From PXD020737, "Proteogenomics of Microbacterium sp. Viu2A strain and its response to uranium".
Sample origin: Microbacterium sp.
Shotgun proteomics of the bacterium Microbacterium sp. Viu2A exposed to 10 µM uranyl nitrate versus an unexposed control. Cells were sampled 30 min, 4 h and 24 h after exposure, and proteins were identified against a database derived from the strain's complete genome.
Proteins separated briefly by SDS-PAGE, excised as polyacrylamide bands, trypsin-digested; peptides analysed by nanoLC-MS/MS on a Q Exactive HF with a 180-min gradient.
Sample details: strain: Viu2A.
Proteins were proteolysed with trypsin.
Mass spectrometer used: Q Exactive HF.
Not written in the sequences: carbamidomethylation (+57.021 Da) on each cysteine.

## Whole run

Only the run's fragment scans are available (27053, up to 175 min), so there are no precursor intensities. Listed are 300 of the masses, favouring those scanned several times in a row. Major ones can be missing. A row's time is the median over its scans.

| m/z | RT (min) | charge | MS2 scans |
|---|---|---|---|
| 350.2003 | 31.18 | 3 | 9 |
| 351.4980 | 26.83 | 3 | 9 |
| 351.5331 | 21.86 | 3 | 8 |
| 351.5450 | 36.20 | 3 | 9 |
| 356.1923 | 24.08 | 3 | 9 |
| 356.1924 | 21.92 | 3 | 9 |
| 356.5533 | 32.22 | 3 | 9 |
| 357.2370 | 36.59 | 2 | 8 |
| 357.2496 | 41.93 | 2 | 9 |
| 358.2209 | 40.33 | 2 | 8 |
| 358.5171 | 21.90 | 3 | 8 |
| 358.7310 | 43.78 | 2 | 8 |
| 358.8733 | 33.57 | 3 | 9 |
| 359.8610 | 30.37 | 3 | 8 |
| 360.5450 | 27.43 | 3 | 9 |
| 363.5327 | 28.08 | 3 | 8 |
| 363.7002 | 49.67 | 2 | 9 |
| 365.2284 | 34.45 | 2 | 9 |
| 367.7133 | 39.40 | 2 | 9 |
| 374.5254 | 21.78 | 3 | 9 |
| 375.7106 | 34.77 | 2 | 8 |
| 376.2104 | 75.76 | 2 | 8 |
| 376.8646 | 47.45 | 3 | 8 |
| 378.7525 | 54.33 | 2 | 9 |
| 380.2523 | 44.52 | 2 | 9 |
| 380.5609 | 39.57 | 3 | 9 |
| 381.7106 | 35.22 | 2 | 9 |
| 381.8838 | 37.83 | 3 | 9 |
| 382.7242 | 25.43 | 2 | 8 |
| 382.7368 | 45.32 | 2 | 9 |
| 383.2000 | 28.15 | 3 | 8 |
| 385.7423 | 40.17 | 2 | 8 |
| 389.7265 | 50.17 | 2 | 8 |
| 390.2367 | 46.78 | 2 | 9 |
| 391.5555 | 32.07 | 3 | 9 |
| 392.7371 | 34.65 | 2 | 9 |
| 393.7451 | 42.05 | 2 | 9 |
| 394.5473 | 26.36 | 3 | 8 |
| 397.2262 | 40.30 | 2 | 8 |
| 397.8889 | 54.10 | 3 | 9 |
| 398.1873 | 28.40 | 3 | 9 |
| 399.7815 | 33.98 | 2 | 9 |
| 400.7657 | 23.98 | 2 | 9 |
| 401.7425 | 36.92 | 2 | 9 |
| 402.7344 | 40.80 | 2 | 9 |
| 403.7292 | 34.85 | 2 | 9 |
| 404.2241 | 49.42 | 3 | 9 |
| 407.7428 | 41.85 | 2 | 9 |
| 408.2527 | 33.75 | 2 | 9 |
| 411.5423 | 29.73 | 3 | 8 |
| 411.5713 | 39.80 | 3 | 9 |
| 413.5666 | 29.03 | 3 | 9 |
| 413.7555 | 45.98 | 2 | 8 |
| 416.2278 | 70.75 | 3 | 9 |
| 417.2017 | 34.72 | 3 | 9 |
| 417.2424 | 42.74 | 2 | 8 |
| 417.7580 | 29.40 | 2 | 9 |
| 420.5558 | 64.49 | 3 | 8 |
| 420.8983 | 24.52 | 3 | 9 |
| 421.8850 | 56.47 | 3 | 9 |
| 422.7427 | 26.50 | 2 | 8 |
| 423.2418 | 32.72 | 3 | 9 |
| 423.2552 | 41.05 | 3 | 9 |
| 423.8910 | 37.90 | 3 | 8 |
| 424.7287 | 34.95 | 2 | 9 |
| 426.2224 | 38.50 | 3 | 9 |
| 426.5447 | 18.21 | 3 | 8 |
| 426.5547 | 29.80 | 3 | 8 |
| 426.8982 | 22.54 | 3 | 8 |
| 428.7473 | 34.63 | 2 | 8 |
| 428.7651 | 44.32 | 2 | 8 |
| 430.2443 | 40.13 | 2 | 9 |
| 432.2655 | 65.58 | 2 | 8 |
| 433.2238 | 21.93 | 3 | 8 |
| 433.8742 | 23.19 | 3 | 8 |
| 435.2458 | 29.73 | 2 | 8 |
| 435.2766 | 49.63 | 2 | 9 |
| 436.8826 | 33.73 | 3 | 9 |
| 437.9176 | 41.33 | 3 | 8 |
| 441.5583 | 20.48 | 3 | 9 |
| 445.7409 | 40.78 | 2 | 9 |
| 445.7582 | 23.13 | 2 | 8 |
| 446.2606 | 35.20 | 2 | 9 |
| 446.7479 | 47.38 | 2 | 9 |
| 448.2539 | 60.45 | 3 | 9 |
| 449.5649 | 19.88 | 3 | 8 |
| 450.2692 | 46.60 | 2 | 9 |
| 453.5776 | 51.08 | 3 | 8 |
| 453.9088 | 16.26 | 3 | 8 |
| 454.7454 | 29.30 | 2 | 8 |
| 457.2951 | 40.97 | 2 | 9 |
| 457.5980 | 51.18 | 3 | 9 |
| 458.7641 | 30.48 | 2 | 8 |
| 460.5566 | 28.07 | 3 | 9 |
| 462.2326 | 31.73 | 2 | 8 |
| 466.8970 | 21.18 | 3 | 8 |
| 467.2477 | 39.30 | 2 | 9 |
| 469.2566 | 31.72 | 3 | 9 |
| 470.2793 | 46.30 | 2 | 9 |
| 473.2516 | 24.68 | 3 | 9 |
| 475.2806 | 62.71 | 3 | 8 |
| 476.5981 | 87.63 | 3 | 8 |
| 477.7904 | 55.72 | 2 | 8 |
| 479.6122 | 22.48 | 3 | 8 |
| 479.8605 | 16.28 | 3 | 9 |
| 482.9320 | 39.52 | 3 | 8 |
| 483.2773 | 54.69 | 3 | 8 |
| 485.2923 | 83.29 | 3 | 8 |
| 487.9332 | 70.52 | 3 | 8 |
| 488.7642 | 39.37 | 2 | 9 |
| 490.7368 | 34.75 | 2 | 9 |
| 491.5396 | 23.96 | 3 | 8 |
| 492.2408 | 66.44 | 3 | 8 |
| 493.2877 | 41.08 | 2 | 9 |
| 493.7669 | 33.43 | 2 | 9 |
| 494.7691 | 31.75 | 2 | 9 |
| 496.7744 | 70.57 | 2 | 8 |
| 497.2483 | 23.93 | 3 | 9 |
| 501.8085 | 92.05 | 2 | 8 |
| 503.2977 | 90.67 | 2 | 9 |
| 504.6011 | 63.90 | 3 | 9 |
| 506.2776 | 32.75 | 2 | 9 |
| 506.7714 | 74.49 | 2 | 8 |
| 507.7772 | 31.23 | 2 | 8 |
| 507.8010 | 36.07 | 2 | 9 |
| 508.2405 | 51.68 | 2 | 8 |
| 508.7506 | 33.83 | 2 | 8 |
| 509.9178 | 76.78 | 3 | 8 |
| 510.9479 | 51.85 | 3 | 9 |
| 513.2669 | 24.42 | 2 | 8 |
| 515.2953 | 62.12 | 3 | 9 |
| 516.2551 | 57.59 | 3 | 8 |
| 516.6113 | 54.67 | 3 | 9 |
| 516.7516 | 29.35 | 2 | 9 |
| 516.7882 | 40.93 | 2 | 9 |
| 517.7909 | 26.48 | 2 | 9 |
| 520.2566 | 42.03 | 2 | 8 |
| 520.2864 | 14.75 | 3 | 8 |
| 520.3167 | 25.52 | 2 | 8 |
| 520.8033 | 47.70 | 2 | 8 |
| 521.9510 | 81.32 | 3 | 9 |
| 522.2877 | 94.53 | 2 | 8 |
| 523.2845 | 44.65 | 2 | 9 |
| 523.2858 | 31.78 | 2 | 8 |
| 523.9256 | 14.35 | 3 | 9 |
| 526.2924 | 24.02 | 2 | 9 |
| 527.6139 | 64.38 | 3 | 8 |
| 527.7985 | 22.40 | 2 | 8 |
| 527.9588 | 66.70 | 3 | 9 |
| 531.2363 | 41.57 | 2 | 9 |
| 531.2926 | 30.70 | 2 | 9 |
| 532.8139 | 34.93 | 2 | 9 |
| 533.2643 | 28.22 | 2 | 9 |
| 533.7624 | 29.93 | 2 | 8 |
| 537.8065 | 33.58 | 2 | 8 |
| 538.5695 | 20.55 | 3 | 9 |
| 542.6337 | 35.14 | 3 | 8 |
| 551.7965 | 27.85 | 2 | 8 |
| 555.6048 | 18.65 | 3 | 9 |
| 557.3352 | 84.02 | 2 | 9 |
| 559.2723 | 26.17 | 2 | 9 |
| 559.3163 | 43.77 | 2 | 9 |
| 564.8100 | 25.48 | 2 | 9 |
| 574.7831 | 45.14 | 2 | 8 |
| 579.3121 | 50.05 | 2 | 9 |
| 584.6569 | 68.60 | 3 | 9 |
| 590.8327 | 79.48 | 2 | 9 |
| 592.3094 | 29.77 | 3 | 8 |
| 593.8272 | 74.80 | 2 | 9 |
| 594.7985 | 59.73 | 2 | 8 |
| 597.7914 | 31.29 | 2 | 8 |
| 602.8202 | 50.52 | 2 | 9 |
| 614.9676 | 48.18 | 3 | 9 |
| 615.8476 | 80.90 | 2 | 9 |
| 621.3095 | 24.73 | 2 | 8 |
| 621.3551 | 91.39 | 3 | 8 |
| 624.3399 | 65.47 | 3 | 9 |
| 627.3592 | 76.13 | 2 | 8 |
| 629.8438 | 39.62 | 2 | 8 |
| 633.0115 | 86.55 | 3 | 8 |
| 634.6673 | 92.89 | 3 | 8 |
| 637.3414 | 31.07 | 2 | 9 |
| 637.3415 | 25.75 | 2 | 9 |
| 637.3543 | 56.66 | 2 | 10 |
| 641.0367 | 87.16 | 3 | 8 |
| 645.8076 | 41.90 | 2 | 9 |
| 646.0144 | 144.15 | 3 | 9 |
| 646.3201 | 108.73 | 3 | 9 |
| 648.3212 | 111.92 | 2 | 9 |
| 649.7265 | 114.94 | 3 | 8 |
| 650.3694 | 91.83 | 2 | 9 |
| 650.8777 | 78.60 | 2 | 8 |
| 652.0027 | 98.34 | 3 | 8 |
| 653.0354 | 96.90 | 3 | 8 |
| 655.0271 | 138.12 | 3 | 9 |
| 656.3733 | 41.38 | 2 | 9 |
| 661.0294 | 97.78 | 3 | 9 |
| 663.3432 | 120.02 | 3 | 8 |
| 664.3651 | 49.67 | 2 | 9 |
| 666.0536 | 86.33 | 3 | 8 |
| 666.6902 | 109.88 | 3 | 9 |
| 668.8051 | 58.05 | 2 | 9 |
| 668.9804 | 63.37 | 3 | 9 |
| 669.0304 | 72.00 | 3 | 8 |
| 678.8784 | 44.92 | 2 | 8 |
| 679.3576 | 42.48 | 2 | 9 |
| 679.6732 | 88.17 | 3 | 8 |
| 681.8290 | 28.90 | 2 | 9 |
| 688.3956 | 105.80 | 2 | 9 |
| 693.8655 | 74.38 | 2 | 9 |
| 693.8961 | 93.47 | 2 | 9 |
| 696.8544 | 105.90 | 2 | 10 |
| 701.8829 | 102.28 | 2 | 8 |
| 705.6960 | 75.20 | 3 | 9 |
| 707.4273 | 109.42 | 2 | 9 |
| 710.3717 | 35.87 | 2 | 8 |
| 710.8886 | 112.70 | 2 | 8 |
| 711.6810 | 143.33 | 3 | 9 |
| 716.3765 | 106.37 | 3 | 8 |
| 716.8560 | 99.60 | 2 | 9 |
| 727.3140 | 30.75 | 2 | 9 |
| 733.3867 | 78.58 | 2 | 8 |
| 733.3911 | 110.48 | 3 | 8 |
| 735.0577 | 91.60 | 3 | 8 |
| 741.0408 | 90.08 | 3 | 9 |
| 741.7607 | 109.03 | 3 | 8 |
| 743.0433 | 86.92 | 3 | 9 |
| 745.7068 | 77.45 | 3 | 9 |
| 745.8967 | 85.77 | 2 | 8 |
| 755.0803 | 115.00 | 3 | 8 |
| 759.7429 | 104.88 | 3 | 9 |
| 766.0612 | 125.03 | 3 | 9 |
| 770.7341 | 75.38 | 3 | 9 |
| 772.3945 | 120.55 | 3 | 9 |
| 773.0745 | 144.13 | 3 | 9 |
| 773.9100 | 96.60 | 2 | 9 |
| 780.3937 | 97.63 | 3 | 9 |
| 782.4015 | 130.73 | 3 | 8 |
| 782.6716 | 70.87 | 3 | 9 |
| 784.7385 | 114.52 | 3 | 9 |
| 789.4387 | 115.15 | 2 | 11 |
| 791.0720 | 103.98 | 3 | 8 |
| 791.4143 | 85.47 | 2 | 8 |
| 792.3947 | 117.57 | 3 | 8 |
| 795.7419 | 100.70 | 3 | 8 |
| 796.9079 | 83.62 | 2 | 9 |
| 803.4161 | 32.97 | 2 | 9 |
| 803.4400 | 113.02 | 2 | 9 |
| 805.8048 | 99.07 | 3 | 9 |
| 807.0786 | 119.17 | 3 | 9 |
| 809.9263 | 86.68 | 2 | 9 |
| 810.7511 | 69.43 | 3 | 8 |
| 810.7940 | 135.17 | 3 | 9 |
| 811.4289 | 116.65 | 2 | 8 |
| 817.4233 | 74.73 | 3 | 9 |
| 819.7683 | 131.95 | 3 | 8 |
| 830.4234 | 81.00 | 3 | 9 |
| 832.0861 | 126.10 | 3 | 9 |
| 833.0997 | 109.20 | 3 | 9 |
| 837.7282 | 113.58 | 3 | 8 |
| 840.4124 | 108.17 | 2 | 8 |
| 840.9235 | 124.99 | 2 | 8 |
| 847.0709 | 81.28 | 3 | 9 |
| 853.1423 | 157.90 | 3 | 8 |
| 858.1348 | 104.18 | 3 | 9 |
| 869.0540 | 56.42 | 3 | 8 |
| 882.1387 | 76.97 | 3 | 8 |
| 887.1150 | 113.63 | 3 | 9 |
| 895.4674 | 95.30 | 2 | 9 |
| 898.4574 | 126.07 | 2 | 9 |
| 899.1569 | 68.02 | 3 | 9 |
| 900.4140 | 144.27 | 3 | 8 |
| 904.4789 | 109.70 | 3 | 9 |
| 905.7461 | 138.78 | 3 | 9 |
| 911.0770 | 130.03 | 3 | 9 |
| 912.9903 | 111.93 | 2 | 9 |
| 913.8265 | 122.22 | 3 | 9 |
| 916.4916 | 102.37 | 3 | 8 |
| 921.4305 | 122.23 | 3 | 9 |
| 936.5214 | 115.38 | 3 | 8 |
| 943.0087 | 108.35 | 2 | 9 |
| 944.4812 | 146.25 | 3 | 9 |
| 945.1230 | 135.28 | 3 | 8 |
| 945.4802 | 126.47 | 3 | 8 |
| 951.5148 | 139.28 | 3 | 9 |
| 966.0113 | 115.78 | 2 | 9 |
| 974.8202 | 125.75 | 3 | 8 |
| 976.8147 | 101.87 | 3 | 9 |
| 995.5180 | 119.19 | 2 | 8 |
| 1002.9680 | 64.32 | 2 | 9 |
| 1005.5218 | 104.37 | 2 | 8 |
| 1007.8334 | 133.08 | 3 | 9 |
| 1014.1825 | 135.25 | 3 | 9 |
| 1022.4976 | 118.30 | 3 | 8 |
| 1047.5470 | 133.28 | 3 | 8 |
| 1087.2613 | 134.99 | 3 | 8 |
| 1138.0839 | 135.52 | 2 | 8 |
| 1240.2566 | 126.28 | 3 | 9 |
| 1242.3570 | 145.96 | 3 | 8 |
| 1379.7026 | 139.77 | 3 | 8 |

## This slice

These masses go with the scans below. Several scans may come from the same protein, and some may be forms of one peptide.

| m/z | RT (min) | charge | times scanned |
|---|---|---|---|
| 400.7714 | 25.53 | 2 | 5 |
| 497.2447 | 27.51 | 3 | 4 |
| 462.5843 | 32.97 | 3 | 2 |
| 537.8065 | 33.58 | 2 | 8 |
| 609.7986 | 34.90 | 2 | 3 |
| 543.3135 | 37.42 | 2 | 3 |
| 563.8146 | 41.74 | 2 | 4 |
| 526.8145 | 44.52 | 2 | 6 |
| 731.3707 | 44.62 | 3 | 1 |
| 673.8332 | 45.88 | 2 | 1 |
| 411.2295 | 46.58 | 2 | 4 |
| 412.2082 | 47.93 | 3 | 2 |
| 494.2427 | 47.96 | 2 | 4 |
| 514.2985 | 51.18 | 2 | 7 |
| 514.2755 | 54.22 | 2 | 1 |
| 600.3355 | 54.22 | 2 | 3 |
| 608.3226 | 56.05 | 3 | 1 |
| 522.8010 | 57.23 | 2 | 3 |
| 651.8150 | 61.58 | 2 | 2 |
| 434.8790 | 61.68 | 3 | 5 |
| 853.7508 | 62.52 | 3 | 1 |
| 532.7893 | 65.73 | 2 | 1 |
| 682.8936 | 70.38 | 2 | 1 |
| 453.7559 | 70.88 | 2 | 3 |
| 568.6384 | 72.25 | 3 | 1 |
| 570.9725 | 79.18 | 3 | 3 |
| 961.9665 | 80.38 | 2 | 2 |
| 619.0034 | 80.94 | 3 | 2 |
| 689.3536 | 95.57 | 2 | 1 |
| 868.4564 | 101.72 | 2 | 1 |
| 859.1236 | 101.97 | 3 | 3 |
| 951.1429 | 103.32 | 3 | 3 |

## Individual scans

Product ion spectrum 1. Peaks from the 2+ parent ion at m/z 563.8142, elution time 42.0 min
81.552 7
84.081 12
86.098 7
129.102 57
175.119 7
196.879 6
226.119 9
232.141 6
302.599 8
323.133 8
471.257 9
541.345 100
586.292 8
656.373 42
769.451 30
ID: DNKLDPVIGR
Confidence in the match: 99%
Source protein: ATP-dependent Clp protease ATP-binding protein (F6W70_02015, A0A4Y4BBA9, Microbacterium maritypicum)
What each peak is:
  175.119 y1
  232.141 y2
  541.345 y5
  656.373 y6
  769.451 y7
  471.257 b4
  84.081 imm(K-NH3)
  86.098 imm(L/I)

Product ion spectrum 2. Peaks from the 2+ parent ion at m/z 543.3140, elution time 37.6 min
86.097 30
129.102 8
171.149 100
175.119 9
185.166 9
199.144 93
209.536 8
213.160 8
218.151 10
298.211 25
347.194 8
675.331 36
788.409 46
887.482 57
ID: VVVLAQEEAK
Confidence in the match: 99%
Source protein: ATP-dependent Clp protease ATP-binding protein (F6W70_02015, A0A4Y4BBA9, Microbacterium maritypicum)
What each peak is:
  218.151 y2
  347.194 y3
  675.331 y6
  788.409 y7
  887.482 y8
  199.144 b2
  298.211 b3
  129.102 y1-H2O
  171.149 a2
  185.166 internal VL-CO
  213.160 internal VL
  86.097 imm(L/I)

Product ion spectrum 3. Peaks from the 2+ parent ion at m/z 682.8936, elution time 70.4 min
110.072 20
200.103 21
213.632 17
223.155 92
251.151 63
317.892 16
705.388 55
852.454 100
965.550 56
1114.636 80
ID: HLPVETISVELK
Confidence in the match: 60%
Source protein: Sphingosine kinase (MLI01_19900, A0A4Y4B5I1, Microbacterium maritypicum), if the peptide is right
What each peak is:
  1114.636 y10
  251.151 b2
  223.155 a2
  110.072 imm(H)

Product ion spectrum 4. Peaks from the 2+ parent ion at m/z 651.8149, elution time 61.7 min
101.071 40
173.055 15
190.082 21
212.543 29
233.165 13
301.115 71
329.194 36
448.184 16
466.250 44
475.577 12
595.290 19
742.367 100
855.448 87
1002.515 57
ID: DGQFLFEHGPR
Confidence in the match: 99%
Source protein: ATP-dependent Clp protease ATP-binding protein (F6W70_02015, A0A4Y4BBA9, Microbacterium maritypicum)
What each peak is:
  329.194 y3
  466.250 y4
  595.290 y5
  742.367 y6
  855.448 y7
  1002.515 y8
  173.055 b2
  301.115 b3
  448.184 b4
  101.071 imm(Q)

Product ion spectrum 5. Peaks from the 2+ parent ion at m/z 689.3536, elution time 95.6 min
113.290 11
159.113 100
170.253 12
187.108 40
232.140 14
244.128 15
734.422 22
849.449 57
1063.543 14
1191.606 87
ID: SVGADVDFLIEGR
Confidence in the match: 99%
Source protein: Leucine--tRNA ligase (leuS, A0A4Y4B777, Microbacterium maritypicum)
What each peak is:
  232.140 y2
  734.422 y6
  849.449 y7
  1063.543 y9
  1191.606 y11
  187.108 b2
  244.128 b3
  159.113 a2

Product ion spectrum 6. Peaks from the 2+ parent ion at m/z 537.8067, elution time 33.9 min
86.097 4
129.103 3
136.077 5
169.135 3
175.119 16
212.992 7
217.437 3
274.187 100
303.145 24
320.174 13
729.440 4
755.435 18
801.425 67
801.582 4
ID: YRPVAVDVR
Confidence in the match: 70%
Source protein: L-glutamate gamma-semialdehyde dehydrogenase (F6W70_01005, A0AAD3ZZ11, Microbacterium maritypicum), if the peptide is right
What each peak is:
  175.119 y1
  274.187 y2
  755.435 y7
  320.174 b2
  801.425 b7
  303.145 b2-NH3
  136.077 imm(Y)

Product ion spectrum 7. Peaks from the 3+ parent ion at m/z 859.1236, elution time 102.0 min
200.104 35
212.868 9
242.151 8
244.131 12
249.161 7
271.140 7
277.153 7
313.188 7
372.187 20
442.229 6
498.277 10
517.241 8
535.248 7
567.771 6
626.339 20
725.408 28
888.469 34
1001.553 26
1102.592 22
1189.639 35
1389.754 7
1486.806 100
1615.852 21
ID: TAAQYIAAGIEPSLSTLYVQSHVR
Confidence in the match: 99%
Source protein: Tryptophan--tRNA ligase (trpS, A0AAJ5VDB3, Microbacterium maritypicum)
What each peak is:
  498.277 y4
  626.339 y5
  725.408 y6
  888.469 y7
  1001.553 y8
  1102.592 y9
  1189.639 y10
  1389.754 y12
  1486.806 y13
  1615.852 y14
  244.131 b3
  372.187 b4
  535.248 b5
  517.241 b5-H2O
  200.104 internal AQ
  242.151 internal AGI
  249.161 internal YI-CO
  271.140 internal AAQ
  277.153 internal YI
  313.188 internal IAAG

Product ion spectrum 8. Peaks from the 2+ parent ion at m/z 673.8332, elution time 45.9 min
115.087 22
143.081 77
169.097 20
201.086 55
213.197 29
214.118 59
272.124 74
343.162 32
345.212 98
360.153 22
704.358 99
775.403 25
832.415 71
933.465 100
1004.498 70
ID: AAAEATGAPFDPTK
Confidence in the match: 99%
Source protein: Putative proline/betaine transporter (MLI01_25490, A0A4Y4BBD6, Microbacterium maritypicum)
What each peak is:
  345.212 y3
  704.358 y6
  775.403 y7
  832.415 y8
  933.465 y9
  1004.498 y10
  143.081 b2
  214.118 b3
  343.162 b4
  115.087 a2
  169.097 internal AP
  201.086 internal AE
  272.124 internal AAE
  360.153 internal PFD

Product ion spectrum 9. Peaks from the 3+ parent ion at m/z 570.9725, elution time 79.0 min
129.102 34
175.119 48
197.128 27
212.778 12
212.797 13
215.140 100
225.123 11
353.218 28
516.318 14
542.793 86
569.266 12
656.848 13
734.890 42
ID: EIGVLDPERADLIDR
Confidence in the match: 90%
Source protein: Aspartate ammonia-lyase (aspA, A0A4Y4B858, Microbacterium maritypicum)
What each peak is:
  175.119 y1
  516.318 y4
  542.793 y9^2
  656.848 y11^2
  734.890 y13^2
  225.123 b2-H2O
  215.140 a2
  569.266 internal PERAD

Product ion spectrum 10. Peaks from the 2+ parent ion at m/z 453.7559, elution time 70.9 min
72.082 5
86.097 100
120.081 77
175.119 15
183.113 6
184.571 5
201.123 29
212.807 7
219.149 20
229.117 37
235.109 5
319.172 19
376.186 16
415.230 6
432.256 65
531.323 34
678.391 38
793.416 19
ID: IDFVLGSR
Confidence in the match: 99%
Source protein: Exodeoxyribonuclease III (PWF71_15720, A0AAJ5VAL3, Microbacterium maritypicum)
What each peak is:
  175.119 y1
  319.172 y3
  432.256 y4
  531.323 y5
  678.391 y6
  793.416 y7
  229.117 b2
  376.186 b3
  415.230 y4-NH3
  201.123 a2
  72.082 imm(V)
  86.097 imm(L/I)
  120.081 imm(F)

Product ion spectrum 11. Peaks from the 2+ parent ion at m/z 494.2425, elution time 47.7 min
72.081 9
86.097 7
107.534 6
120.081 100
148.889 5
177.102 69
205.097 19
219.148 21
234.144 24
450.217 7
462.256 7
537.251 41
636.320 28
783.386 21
ID: GFFVSSESK
Confidence in the match: 99%
Source protein: Sugar ABC transporter substrate-binding protein (MLI01_03490, A0A4Y4B5H9, Microbacterium maritypicum)
What each peak is:
  234.144 y2
  450.217 y4
  537.251 y5
  636.320 y6
  783.386 y7
  205.097 b2
  177.102 a2
  72.081 imm(V)
  120.081 imm(F)

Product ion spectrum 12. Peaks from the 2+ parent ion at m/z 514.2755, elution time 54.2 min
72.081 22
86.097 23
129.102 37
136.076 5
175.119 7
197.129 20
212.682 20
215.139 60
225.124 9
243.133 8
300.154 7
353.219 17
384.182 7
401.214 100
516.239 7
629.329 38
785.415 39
ID: EIGVLDPER
Confidence in the match: 99%
Source protein: Aspartate ammonia-lyase (aspA, A0A4Y4B858, Microbacterium maritypicum)
What each peak is:
  175.119 y1
  401.214 y3
  516.239 y4
  629.329 y5
  785.415 y7
  243.133 b2
  300.154 b3
  384.182 y3-NH3
  225.124 b2-H2O
  215.139 a2
  72.081 imm(V)
  86.097 imm(L/I)

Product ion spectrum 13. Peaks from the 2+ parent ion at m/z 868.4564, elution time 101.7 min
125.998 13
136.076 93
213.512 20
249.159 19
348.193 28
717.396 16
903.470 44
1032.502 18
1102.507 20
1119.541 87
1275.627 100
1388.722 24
ID: ALYIGVSEWTAEQLR
Confidence in the match: 90%
Source protein: Aldo/keto reductase family protein (NMQ05_16150, A0ACD4B5G6, Microbacterium maritypicum)
What each peak is:
  717.396 y6
  903.470 y7
  1032.502 y8
  1119.541 y9
  1275.627 y11
  1388.722 y12
  348.193 b3
  1102.507 y9-NH3
  136.076 imm(Y)

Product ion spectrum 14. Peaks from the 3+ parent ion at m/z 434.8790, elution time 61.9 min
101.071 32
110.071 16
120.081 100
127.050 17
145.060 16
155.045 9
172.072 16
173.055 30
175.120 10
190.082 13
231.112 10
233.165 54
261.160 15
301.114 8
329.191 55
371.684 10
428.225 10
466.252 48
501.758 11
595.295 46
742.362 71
The same neutral mass as scan 4, in a different charge state and at about the same time. The peaks in common include scan 4's b2, b3, y3, y4, y5 and y6.
ID: DGQFLFEHGPR
Confidence in the match: 99%
Source protein: ATP-dependent Clp protease ATP-binding protein (F6W70_02015, A0A4Y4BBA9, Microbacterium maritypicum)
What each peak is:
  175.120 y1
  329.191 y3
  466.252 y4
  595.295 y5
  742.362 y6
  371.684 y6^2
  428.225 y7^2
  501.758 y8^2
  173.055 b2
  301.114 b3
  155.045 b2-H2O
  145.060 a2
  233.165 internal FL-CO
  261.160 internal FL
  101.071 imm(Q)
  110.071 imm(H)
  120.081 imm(F)

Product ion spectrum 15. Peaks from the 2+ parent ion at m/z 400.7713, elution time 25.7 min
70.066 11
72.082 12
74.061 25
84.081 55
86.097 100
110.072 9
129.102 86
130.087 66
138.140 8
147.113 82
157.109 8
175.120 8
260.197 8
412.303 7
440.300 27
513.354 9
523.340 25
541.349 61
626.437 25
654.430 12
ID: RAIVTLK
Confidence in the match: 95%
Source protein: 50S ribosomal protein L23 (rplW, A0ACD4B480, Microbacterium maritypicum)
What each peak is:
  147.113 y1
  260.197 y2
  440.300 b4
  541.349 b5
  654.430 b6
  129.102 y1-H2O
  130.087 y1-NH3
  523.340 b5-H2O
  412.303 a4
  513.354 a5
  626.437 a6
  72.082 imm(V)
  74.061 imm(T)
  84.081 imm(K-NH3)
  86.097 imm(L/I)

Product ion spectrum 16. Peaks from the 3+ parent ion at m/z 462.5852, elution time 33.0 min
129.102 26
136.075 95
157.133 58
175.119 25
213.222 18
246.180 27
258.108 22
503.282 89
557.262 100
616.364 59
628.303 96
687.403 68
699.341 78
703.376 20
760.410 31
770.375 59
ID: ERAAEAAAIEQVK
Confidence in the match: 99%
Source protein: Flotillin (MLI01_29580, A0A4Y4BDU8, Microbacterium maritypicum)
What each peak is:
  246.180 y2
  503.282 y4
  616.364 y5
  687.403 y6
  557.262 b5
  628.303 b6
  699.341 b7
  770.375 b8
  129.102 y1-H2O
  258.108 internal EQ

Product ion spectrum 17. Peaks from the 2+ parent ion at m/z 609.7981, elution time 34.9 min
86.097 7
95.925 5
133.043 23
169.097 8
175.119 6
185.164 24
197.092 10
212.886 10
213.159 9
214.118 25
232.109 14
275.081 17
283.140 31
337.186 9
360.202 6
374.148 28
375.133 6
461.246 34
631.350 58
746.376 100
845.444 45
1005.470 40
ID: VNCVDGITANR
Confidence in the match: 99%
Source protein: Aspartate ammonia-lyase (aspA, A0A4Y4B858, Microbacterium maritypicum)
What each peak is:
  175.119 y1
  360.202 y3
  461.246 y4
  631.350 y6
  746.376 y7
  845.444 y8
  1005.470 y9
  214.118 b2
  374.148 b3
  197.092 b2-NH3
  275.081 internal NC
  375.133 internal CVD
  86.097 imm(L/I)
  133.043 imm(C(cam))

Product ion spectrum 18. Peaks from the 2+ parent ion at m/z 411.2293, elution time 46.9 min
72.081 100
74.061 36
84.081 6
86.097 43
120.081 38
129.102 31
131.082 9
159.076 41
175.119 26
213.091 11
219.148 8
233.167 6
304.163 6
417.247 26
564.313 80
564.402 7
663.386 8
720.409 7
ID: TGVFLER
Confidence in the match: 99%
Source protein: Leucine--tRNA ligase (leuS, A0A4Y4B777, Microbacterium maritypicum)
What each peak is:
  175.119 y1
  304.163 y2
  417.247 y3
  564.313 y4
  663.386 y5
  720.409 y6
  159.076 b2
  74.061 a1
  131.082 a2
  72.081 imm(V)
  86.097 imm(L/I)
  120.081 imm(F)

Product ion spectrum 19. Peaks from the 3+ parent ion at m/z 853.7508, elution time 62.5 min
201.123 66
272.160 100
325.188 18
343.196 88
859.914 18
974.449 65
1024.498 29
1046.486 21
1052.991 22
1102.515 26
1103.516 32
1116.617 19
ID: SIAAIAEGEPCVTHVGHDGAGHFVK
Confidence in the match: 60%
Source protein: 6-phosphogluconate dehydrogenase, decarboxylating (gndA, A0AAJ5VDA5, Microbacterium maritypicum), if the peptide is right
What each peak is:
  1024.498 y10
  201.123 b2
  272.160 b3
  343.196 b4
  325.188 b4-H2O

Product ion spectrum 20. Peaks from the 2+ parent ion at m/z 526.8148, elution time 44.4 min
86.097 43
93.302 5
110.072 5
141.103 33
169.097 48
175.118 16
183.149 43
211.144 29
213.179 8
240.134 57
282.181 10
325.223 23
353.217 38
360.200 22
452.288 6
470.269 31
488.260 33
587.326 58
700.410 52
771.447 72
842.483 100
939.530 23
ID: LPAALVQGQR
Confidence in the match: 99%
Source protein: 6-phosphogluconate dehydrogenase, decarboxylating (gndA, A0AAJ5VDA5, Microbacterium maritypicum)
What each peak is:
  175.118 y1
  360.200 y3
  488.260 y4
  587.326 y5
  700.410 y6
  771.447 y7
  842.483 y8
  939.530 y9
  470.269 y9^2
  211.144 b2
  282.181 b3
  353.217 b4
  183.149 a2
  325.223 a4
  141.103 internal PA-CO
  169.097 internal PA
  240.134 internal PAA
  452.288 internal PAALV
  86.097 imm(L/I)

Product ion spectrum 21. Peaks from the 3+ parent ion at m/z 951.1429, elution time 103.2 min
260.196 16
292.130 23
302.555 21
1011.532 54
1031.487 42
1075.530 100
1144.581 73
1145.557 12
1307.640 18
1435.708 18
ID: KSTLEVEDEIYQIEVPM(ox)EDVVEIK
Confidence in the match: 90%
Source protein: Transcription termination/antitermination protein NusG (nusG, A0A4Y4B1A2, Microbacterium maritypicum)
What each peak is:
  260.196 y2
  1075.530 y9
  1031.487 b9
  1144.581 b10
  1307.640 b11
  1435.708 b12
  1011.532 y9-CH4SO
  292.130 internal YQ

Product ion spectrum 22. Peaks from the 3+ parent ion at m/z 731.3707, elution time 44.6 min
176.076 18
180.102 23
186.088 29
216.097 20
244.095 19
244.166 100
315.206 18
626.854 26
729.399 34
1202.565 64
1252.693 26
ID: ANQDQNTPAPAEKELAQAAPK
Confidence in the match: 60%
Source protein: Asp23/Gls24 family envelope stress response protein (F6W70_00595, A0AAD3ZZ12, Microbacterium maritypicum), if the peptide is right
What each peak is:
  244.166 y2
  315.206 y3
  1252.693 y12
  626.854 y12^2
  186.088 b2
  216.097 internal NT
  244.095 internal QD

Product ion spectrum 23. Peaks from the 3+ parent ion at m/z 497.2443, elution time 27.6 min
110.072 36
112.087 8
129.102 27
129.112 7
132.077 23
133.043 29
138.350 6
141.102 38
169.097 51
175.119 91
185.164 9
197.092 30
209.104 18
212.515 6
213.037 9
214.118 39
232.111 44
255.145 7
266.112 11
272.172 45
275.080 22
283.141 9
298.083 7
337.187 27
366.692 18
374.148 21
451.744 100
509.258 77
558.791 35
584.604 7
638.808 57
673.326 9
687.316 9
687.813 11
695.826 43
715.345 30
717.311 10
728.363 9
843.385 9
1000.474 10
Compared with scan 17, this peptide measures about 271.13 Da heavier. Recurring here: that scan's b2, b3 and y1.
ID: VNCVDGITANRDR
Confidence in the match: 99%
Source protein: Aspartate ammonia-lyase (aspA, A0A4Y4B858, Microbacterium maritypicum)
What each peak is:
  175.119 y1
  366.692 y6^2
  451.744 y8^2
  509.258 y9^2
  558.791 y10^2
  638.808 y11^2
  695.826 y12^2
  214.118 b2
  374.148 b3
  715.345 y6-NH3
  1000.474 y9-NH3
  687.316 y12-NH3^2
  197.092 b2-NH3
  275.080 internal NC
  112.087 imm(R-NH3)
  129.112 imm(R)
  133.043 imm(C(cam))
  687.813 y12-NH3^2 iso1

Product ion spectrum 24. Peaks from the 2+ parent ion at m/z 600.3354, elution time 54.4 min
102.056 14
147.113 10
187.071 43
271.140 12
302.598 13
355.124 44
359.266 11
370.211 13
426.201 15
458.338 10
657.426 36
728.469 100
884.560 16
ID: EGEGVAAQVLVK
Confidence in the match: 99%
Source protein: ATP-dependent Clp protease ATP-binding protein (F6W70_02015, A0A4Y4BBA9, Microbacterium maritypicum)
What each peak is:
  147.113 y1
  359.266 y3
  458.338 y4
  657.426 y6
  728.469 y7
  884.560 y9
  187.071 b2
  355.124 b4-H2O
  102.056 a1
  271.140 internal AAQ
  370.211 internal VAAQ

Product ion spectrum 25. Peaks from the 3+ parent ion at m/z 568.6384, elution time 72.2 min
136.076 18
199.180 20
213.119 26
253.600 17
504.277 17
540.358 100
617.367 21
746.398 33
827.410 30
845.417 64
ID: LLDRDMTIELSQAAK
Confidence in the match: 90%
Source protein: ATP-dependent Clp protease ATP-binding protein (F6W70_02015, A0A4Y4BBA9, Microbacterium maritypicum)
What each peak is:
  504.277 y5
  617.367 y6
  746.398 y7
  845.417 b7
  827.410 b7-H2O
  199.180 a2

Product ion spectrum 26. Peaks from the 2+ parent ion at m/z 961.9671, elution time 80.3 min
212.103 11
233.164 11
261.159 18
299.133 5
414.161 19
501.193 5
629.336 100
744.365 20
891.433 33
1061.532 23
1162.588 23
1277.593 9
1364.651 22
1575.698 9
ID: FLSPNSDTVAFDPAQASR
Confidence in the match: 90%
Source protein: Leucine--tRNA ligase (leuS, A0A4Y4B777, Microbacterium maritypicum)
What each peak is:
  629.336 y6
  744.365 y7
  891.433 y8
  1061.532 y10
  1162.588 y11
  1277.593 y12
  1364.651 y13
  261.159 b2
  233.164 a2
  212.103 internal PN
  299.133 internal SPN
  414.161 internal PNSD

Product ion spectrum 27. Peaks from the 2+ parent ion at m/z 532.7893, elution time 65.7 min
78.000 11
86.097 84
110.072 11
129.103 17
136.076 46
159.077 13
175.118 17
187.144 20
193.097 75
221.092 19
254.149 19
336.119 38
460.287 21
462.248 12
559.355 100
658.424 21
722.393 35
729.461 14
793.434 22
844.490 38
ID: GYDAVVALTR
Confidence in the match: 99%
Source protein: SIS domain-containing protein (MLI01_00550, A0A4Y4B3V6, Microbacterium maritypicum)
What each peak is:
  175.118 y1
  460.287 y4
  559.355 y5
  658.424 y6
  729.461 y7
  844.490 y8
  221.092 b2
  336.119 b3
  193.097 a2
  86.097 imm(L/I)
  136.076 imm(Y)

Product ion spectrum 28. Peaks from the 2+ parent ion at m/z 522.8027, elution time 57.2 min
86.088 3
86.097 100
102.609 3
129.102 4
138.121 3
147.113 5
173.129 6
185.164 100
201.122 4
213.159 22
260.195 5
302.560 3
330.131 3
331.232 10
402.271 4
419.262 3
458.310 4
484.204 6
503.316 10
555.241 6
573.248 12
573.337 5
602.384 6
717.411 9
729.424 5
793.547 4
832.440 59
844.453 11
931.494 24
ID: LVDDVTAAIK
Confidence in the match: 99%
Source protein: Sugar ABC transporter substrate-binding protein (MLI01_03490, A0A4Y4B5H9, Microbacterium maritypicum)
What each peak is:
  147.113 y1
  260.195 y2
  331.232 y3
  402.271 y4
  503.316 y5
  602.384 y6
  717.411 y7
  832.440 y8
  213.159 b2
  129.102 y1-H2O
  185.164 a2
  173.129 internal VT-CO
  201.122 internal VT
  86.097 imm(L/I)

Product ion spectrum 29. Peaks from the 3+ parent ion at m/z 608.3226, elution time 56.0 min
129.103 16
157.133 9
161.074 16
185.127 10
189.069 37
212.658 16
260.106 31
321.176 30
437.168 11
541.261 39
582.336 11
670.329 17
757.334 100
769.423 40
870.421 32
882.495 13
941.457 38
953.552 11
ID: LKAGNGEVIAISEGYSSK
Confidence in the match: 90%
Source protein: UPF0339 protein (F6W70_13280, A0A4Y4BAU2, Microbacterium maritypicum)
What each peak is:
  321.176 y3
  541.261 y5
  757.334 y7
  870.421 y8
  941.457 y9
  670.329 y13^2
  769.423 b8
  882.495 b9
  953.552 b10
  129.103 y1-H2O
  157.133 internal IA-CO
  185.127 internal IA
  437.168 internal SEGY

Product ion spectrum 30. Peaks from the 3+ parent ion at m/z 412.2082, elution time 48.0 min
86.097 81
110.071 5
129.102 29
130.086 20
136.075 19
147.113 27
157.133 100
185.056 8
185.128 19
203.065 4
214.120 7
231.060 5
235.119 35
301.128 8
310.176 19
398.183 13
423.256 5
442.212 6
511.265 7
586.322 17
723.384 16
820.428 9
ID: ALDDPHYLYK
Confidence in the match: 99%
Source protein: Exodeoxyribonuclease III (PWF71_15720, A0AAJ5VAL3, Microbacterium maritypicum)
What each peak is:
  147.113 y1
  310.176 y2
  423.256 y3
  586.322 y4
  723.384 y5
  820.428 y6
  185.128 b2
  129.102 y1-H2O
  130.086 y1-NH3
  157.133 a2
  203.065 internal DD-CO
  231.060 internal DD
  235.119 internal PH
  301.128 internal HY
  398.183 internal PHY
  511.265 internal PHYL
  86.097 imm(L/I)
  110.071 imm(H)
  136.075 imm(Y)

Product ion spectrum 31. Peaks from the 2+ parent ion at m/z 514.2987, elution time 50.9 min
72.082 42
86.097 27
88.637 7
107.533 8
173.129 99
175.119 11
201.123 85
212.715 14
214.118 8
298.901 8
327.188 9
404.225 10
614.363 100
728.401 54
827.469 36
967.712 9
ID: SLVNPITQR
Confidence in the match: 99%
Source protein: Flotillin (MLI01_29580, A0A4Y4BDU8, Microbacterium maritypicum)
What each peak is:
  175.119 y1
  404.225 y3
  614.363 y5
  728.401 y6
  827.469 y7
  201.123 b2
  173.129 a2
  214.118 internal VN
  72.082 imm(V)
  86.097 imm(L/I)

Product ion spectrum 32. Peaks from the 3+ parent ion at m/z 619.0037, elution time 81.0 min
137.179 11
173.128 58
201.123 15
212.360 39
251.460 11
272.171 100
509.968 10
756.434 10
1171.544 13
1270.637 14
ID: TVLVGDVDVTEAIRDPR
Confidence in the match: 60%
Source protein: Cytidylate kinase (cmk, A0A4Y4B8N2, Microbacterium maritypicum), if the peptide is right
What each peak is:
  272.171 y2
  201.123 b2
  173.128 a2

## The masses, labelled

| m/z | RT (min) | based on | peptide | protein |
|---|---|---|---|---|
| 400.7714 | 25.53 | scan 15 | RAIVTLK | rplW |
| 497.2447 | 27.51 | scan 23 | VNCVDGITANRDR | aspA |
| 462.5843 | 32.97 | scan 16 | ERAAEAAAIEQVK | Flotillin (A0A4Y4BDU8) |
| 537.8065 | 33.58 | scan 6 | YRPVAVDVR (uncertain) | L-glutamate gamma-semialdehyde dehydrogenase (A0AAD3ZZ11), if the peptide is right |
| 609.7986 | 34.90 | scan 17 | VNCVDGITANR | aspA |
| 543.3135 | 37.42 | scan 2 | VVVLAQEEAK | ATP-dependent Clp protease ATP-binding protein (A0A4Y4BBA9) |
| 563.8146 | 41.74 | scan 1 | DNKLDPVIGR | ATP-dependent Clp protease ATP-binding protein (A0A4Y4BBA9) |
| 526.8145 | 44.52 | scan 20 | LPAALVQGQR | gndA |
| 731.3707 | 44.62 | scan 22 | ANQDQNTPAPAEKELAQAAPK (uncertain) | Asp23/Gls24 family envelope stress response protein (A0AAD3ZZ12), if the peptide is right |
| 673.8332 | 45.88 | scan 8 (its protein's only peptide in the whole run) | AAAEATGAPFDPTK | Putative proline/betaine transporter (A0A4Y4BBD6) (rests on one peptide) |
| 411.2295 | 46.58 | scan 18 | TGVFLER | leuS |
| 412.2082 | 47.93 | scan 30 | ALDDPHYLYK | Exodeoxyribonuclease III (A0AAJ5VAL3) |
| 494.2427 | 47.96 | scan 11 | GFFVSSESK | Sugar ABC transporter substrate-binding protein (A0A4Y4B5H9) |
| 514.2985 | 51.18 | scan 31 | SLVNPITQR | Flotillin (A0A4Y4BDU8) |
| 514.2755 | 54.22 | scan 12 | EIGVLDPER | aspA |
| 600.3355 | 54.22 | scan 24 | EGEGVAAQVLVK | ATP-dependent Clp protease ATP-binding protein (A0A4Y4BBA9) |
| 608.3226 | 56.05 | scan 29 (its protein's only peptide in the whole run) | LKAGNGEVIAISEGYSSK | UPF0339 protein (A0A4Y4BAU2) (rests on one peptide) |
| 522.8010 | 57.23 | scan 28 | LVDDVTAAIK | Sugar ABC transporter substrate-binding protein (A0A4Y4B5H9) |
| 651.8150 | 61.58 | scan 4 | DGQFLFEHGPR | ATP-dependent Clp protease ATP-binding protein (A0A4Y4BBA9) |
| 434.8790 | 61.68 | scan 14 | DGQFLFEHGPR | ATP-dependent Clp protease ATP-binding protein (A0A4Y4BBA9) |
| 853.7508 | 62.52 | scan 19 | SIAAIAEGEPCVTHVGHDGAGHFVK (uncertain) | gndA, if the peptide is right |
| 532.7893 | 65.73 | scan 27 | GYDAVVALTR | SIS domain-containing protein (A0A4Y4B3V6) |
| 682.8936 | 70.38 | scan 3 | HLPVETISVELK (uncertain) | Sphingosine kinase (A0A4Y4B5I1), if the peptide is right |
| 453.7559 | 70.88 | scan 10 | IDFVLGSR | Exodeoxyribonuclease III (A0AAJ5VAL3) |
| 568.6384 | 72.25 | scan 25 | LLDRDMTIELSQAAK | ATP-dependent Clp protease ATP-binding protein (A0A4Y4BBA9) |
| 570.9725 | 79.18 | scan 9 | EIGVLDPERADLIDR | aspA |
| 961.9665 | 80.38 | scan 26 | FLSPNSDTVAFDPAQASR | leuS |
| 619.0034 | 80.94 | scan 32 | TVLVGDVDVTEAIRDPR (uncertain) | cmk, if the peptide is right |
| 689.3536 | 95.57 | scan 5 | SVGADVDFLIEGR | leuS |
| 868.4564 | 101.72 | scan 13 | ALYIGVSEWTAEQLR | Aldo/keto reductase family protein (A0ACD4B5G6) |
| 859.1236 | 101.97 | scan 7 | TAAQYIAAGIEPSLSTLYVQSHVR | trpS |
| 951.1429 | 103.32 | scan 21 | KSTLEVEDEIYQIEVPM(ox)EDVVEIK | nusG |

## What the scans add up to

- Scans 1, 2, 4, 14, 24 and 25: 5 peptides of ATP-dependent Clp protease ATP-binding protein (F6W70_02015, A0A4Y4BBA9, Microbacterium maritypicum). These scans cover residues 12-21, 115-126, 184-193, 742-756 and 806-816 of its 844 residues.
- Scans 5, 18 and 26: 3 peptides of Leucine--tRNA ligase (leuS, A0A4Y4B777, Microbacterium maritypicum). These scans cover residues 244-256, 323-329 and 555-572 of its 863 residues.
- Scans 9, 12, 17 and 23: 4 peptides of Aspartate ammonia-lyase (aspA, A0A4Y4B858, Microbacterium maritypicum). These scans cover residues 68-82 and 391-403 of its 486 residues.
- Scans 10 and 30: 2 peptides of Exodeoxyribonuclease III (PWF71_15720, A0AAJ5VAL3, Microbacterium maritypicum). These scans cover residues 121-130 and 227-234 of its 281 residues.
- Scans 11 and 28: 2 peptides of Sugar ABC transporter substrate-binding protein (MLI01_03490, A0A4Y4B5H9, Microbacterium maritypicum). These scans cover residues 294-302 and 393-402 of its 402 residues.
- Scans 16 and 31: 2 peptides of Flotillin (MLI01_29580, A0A4Y4BDU8, Microbacterium maritypicum). These scans cover residues 81-89 and 326-338 of its 534 residues.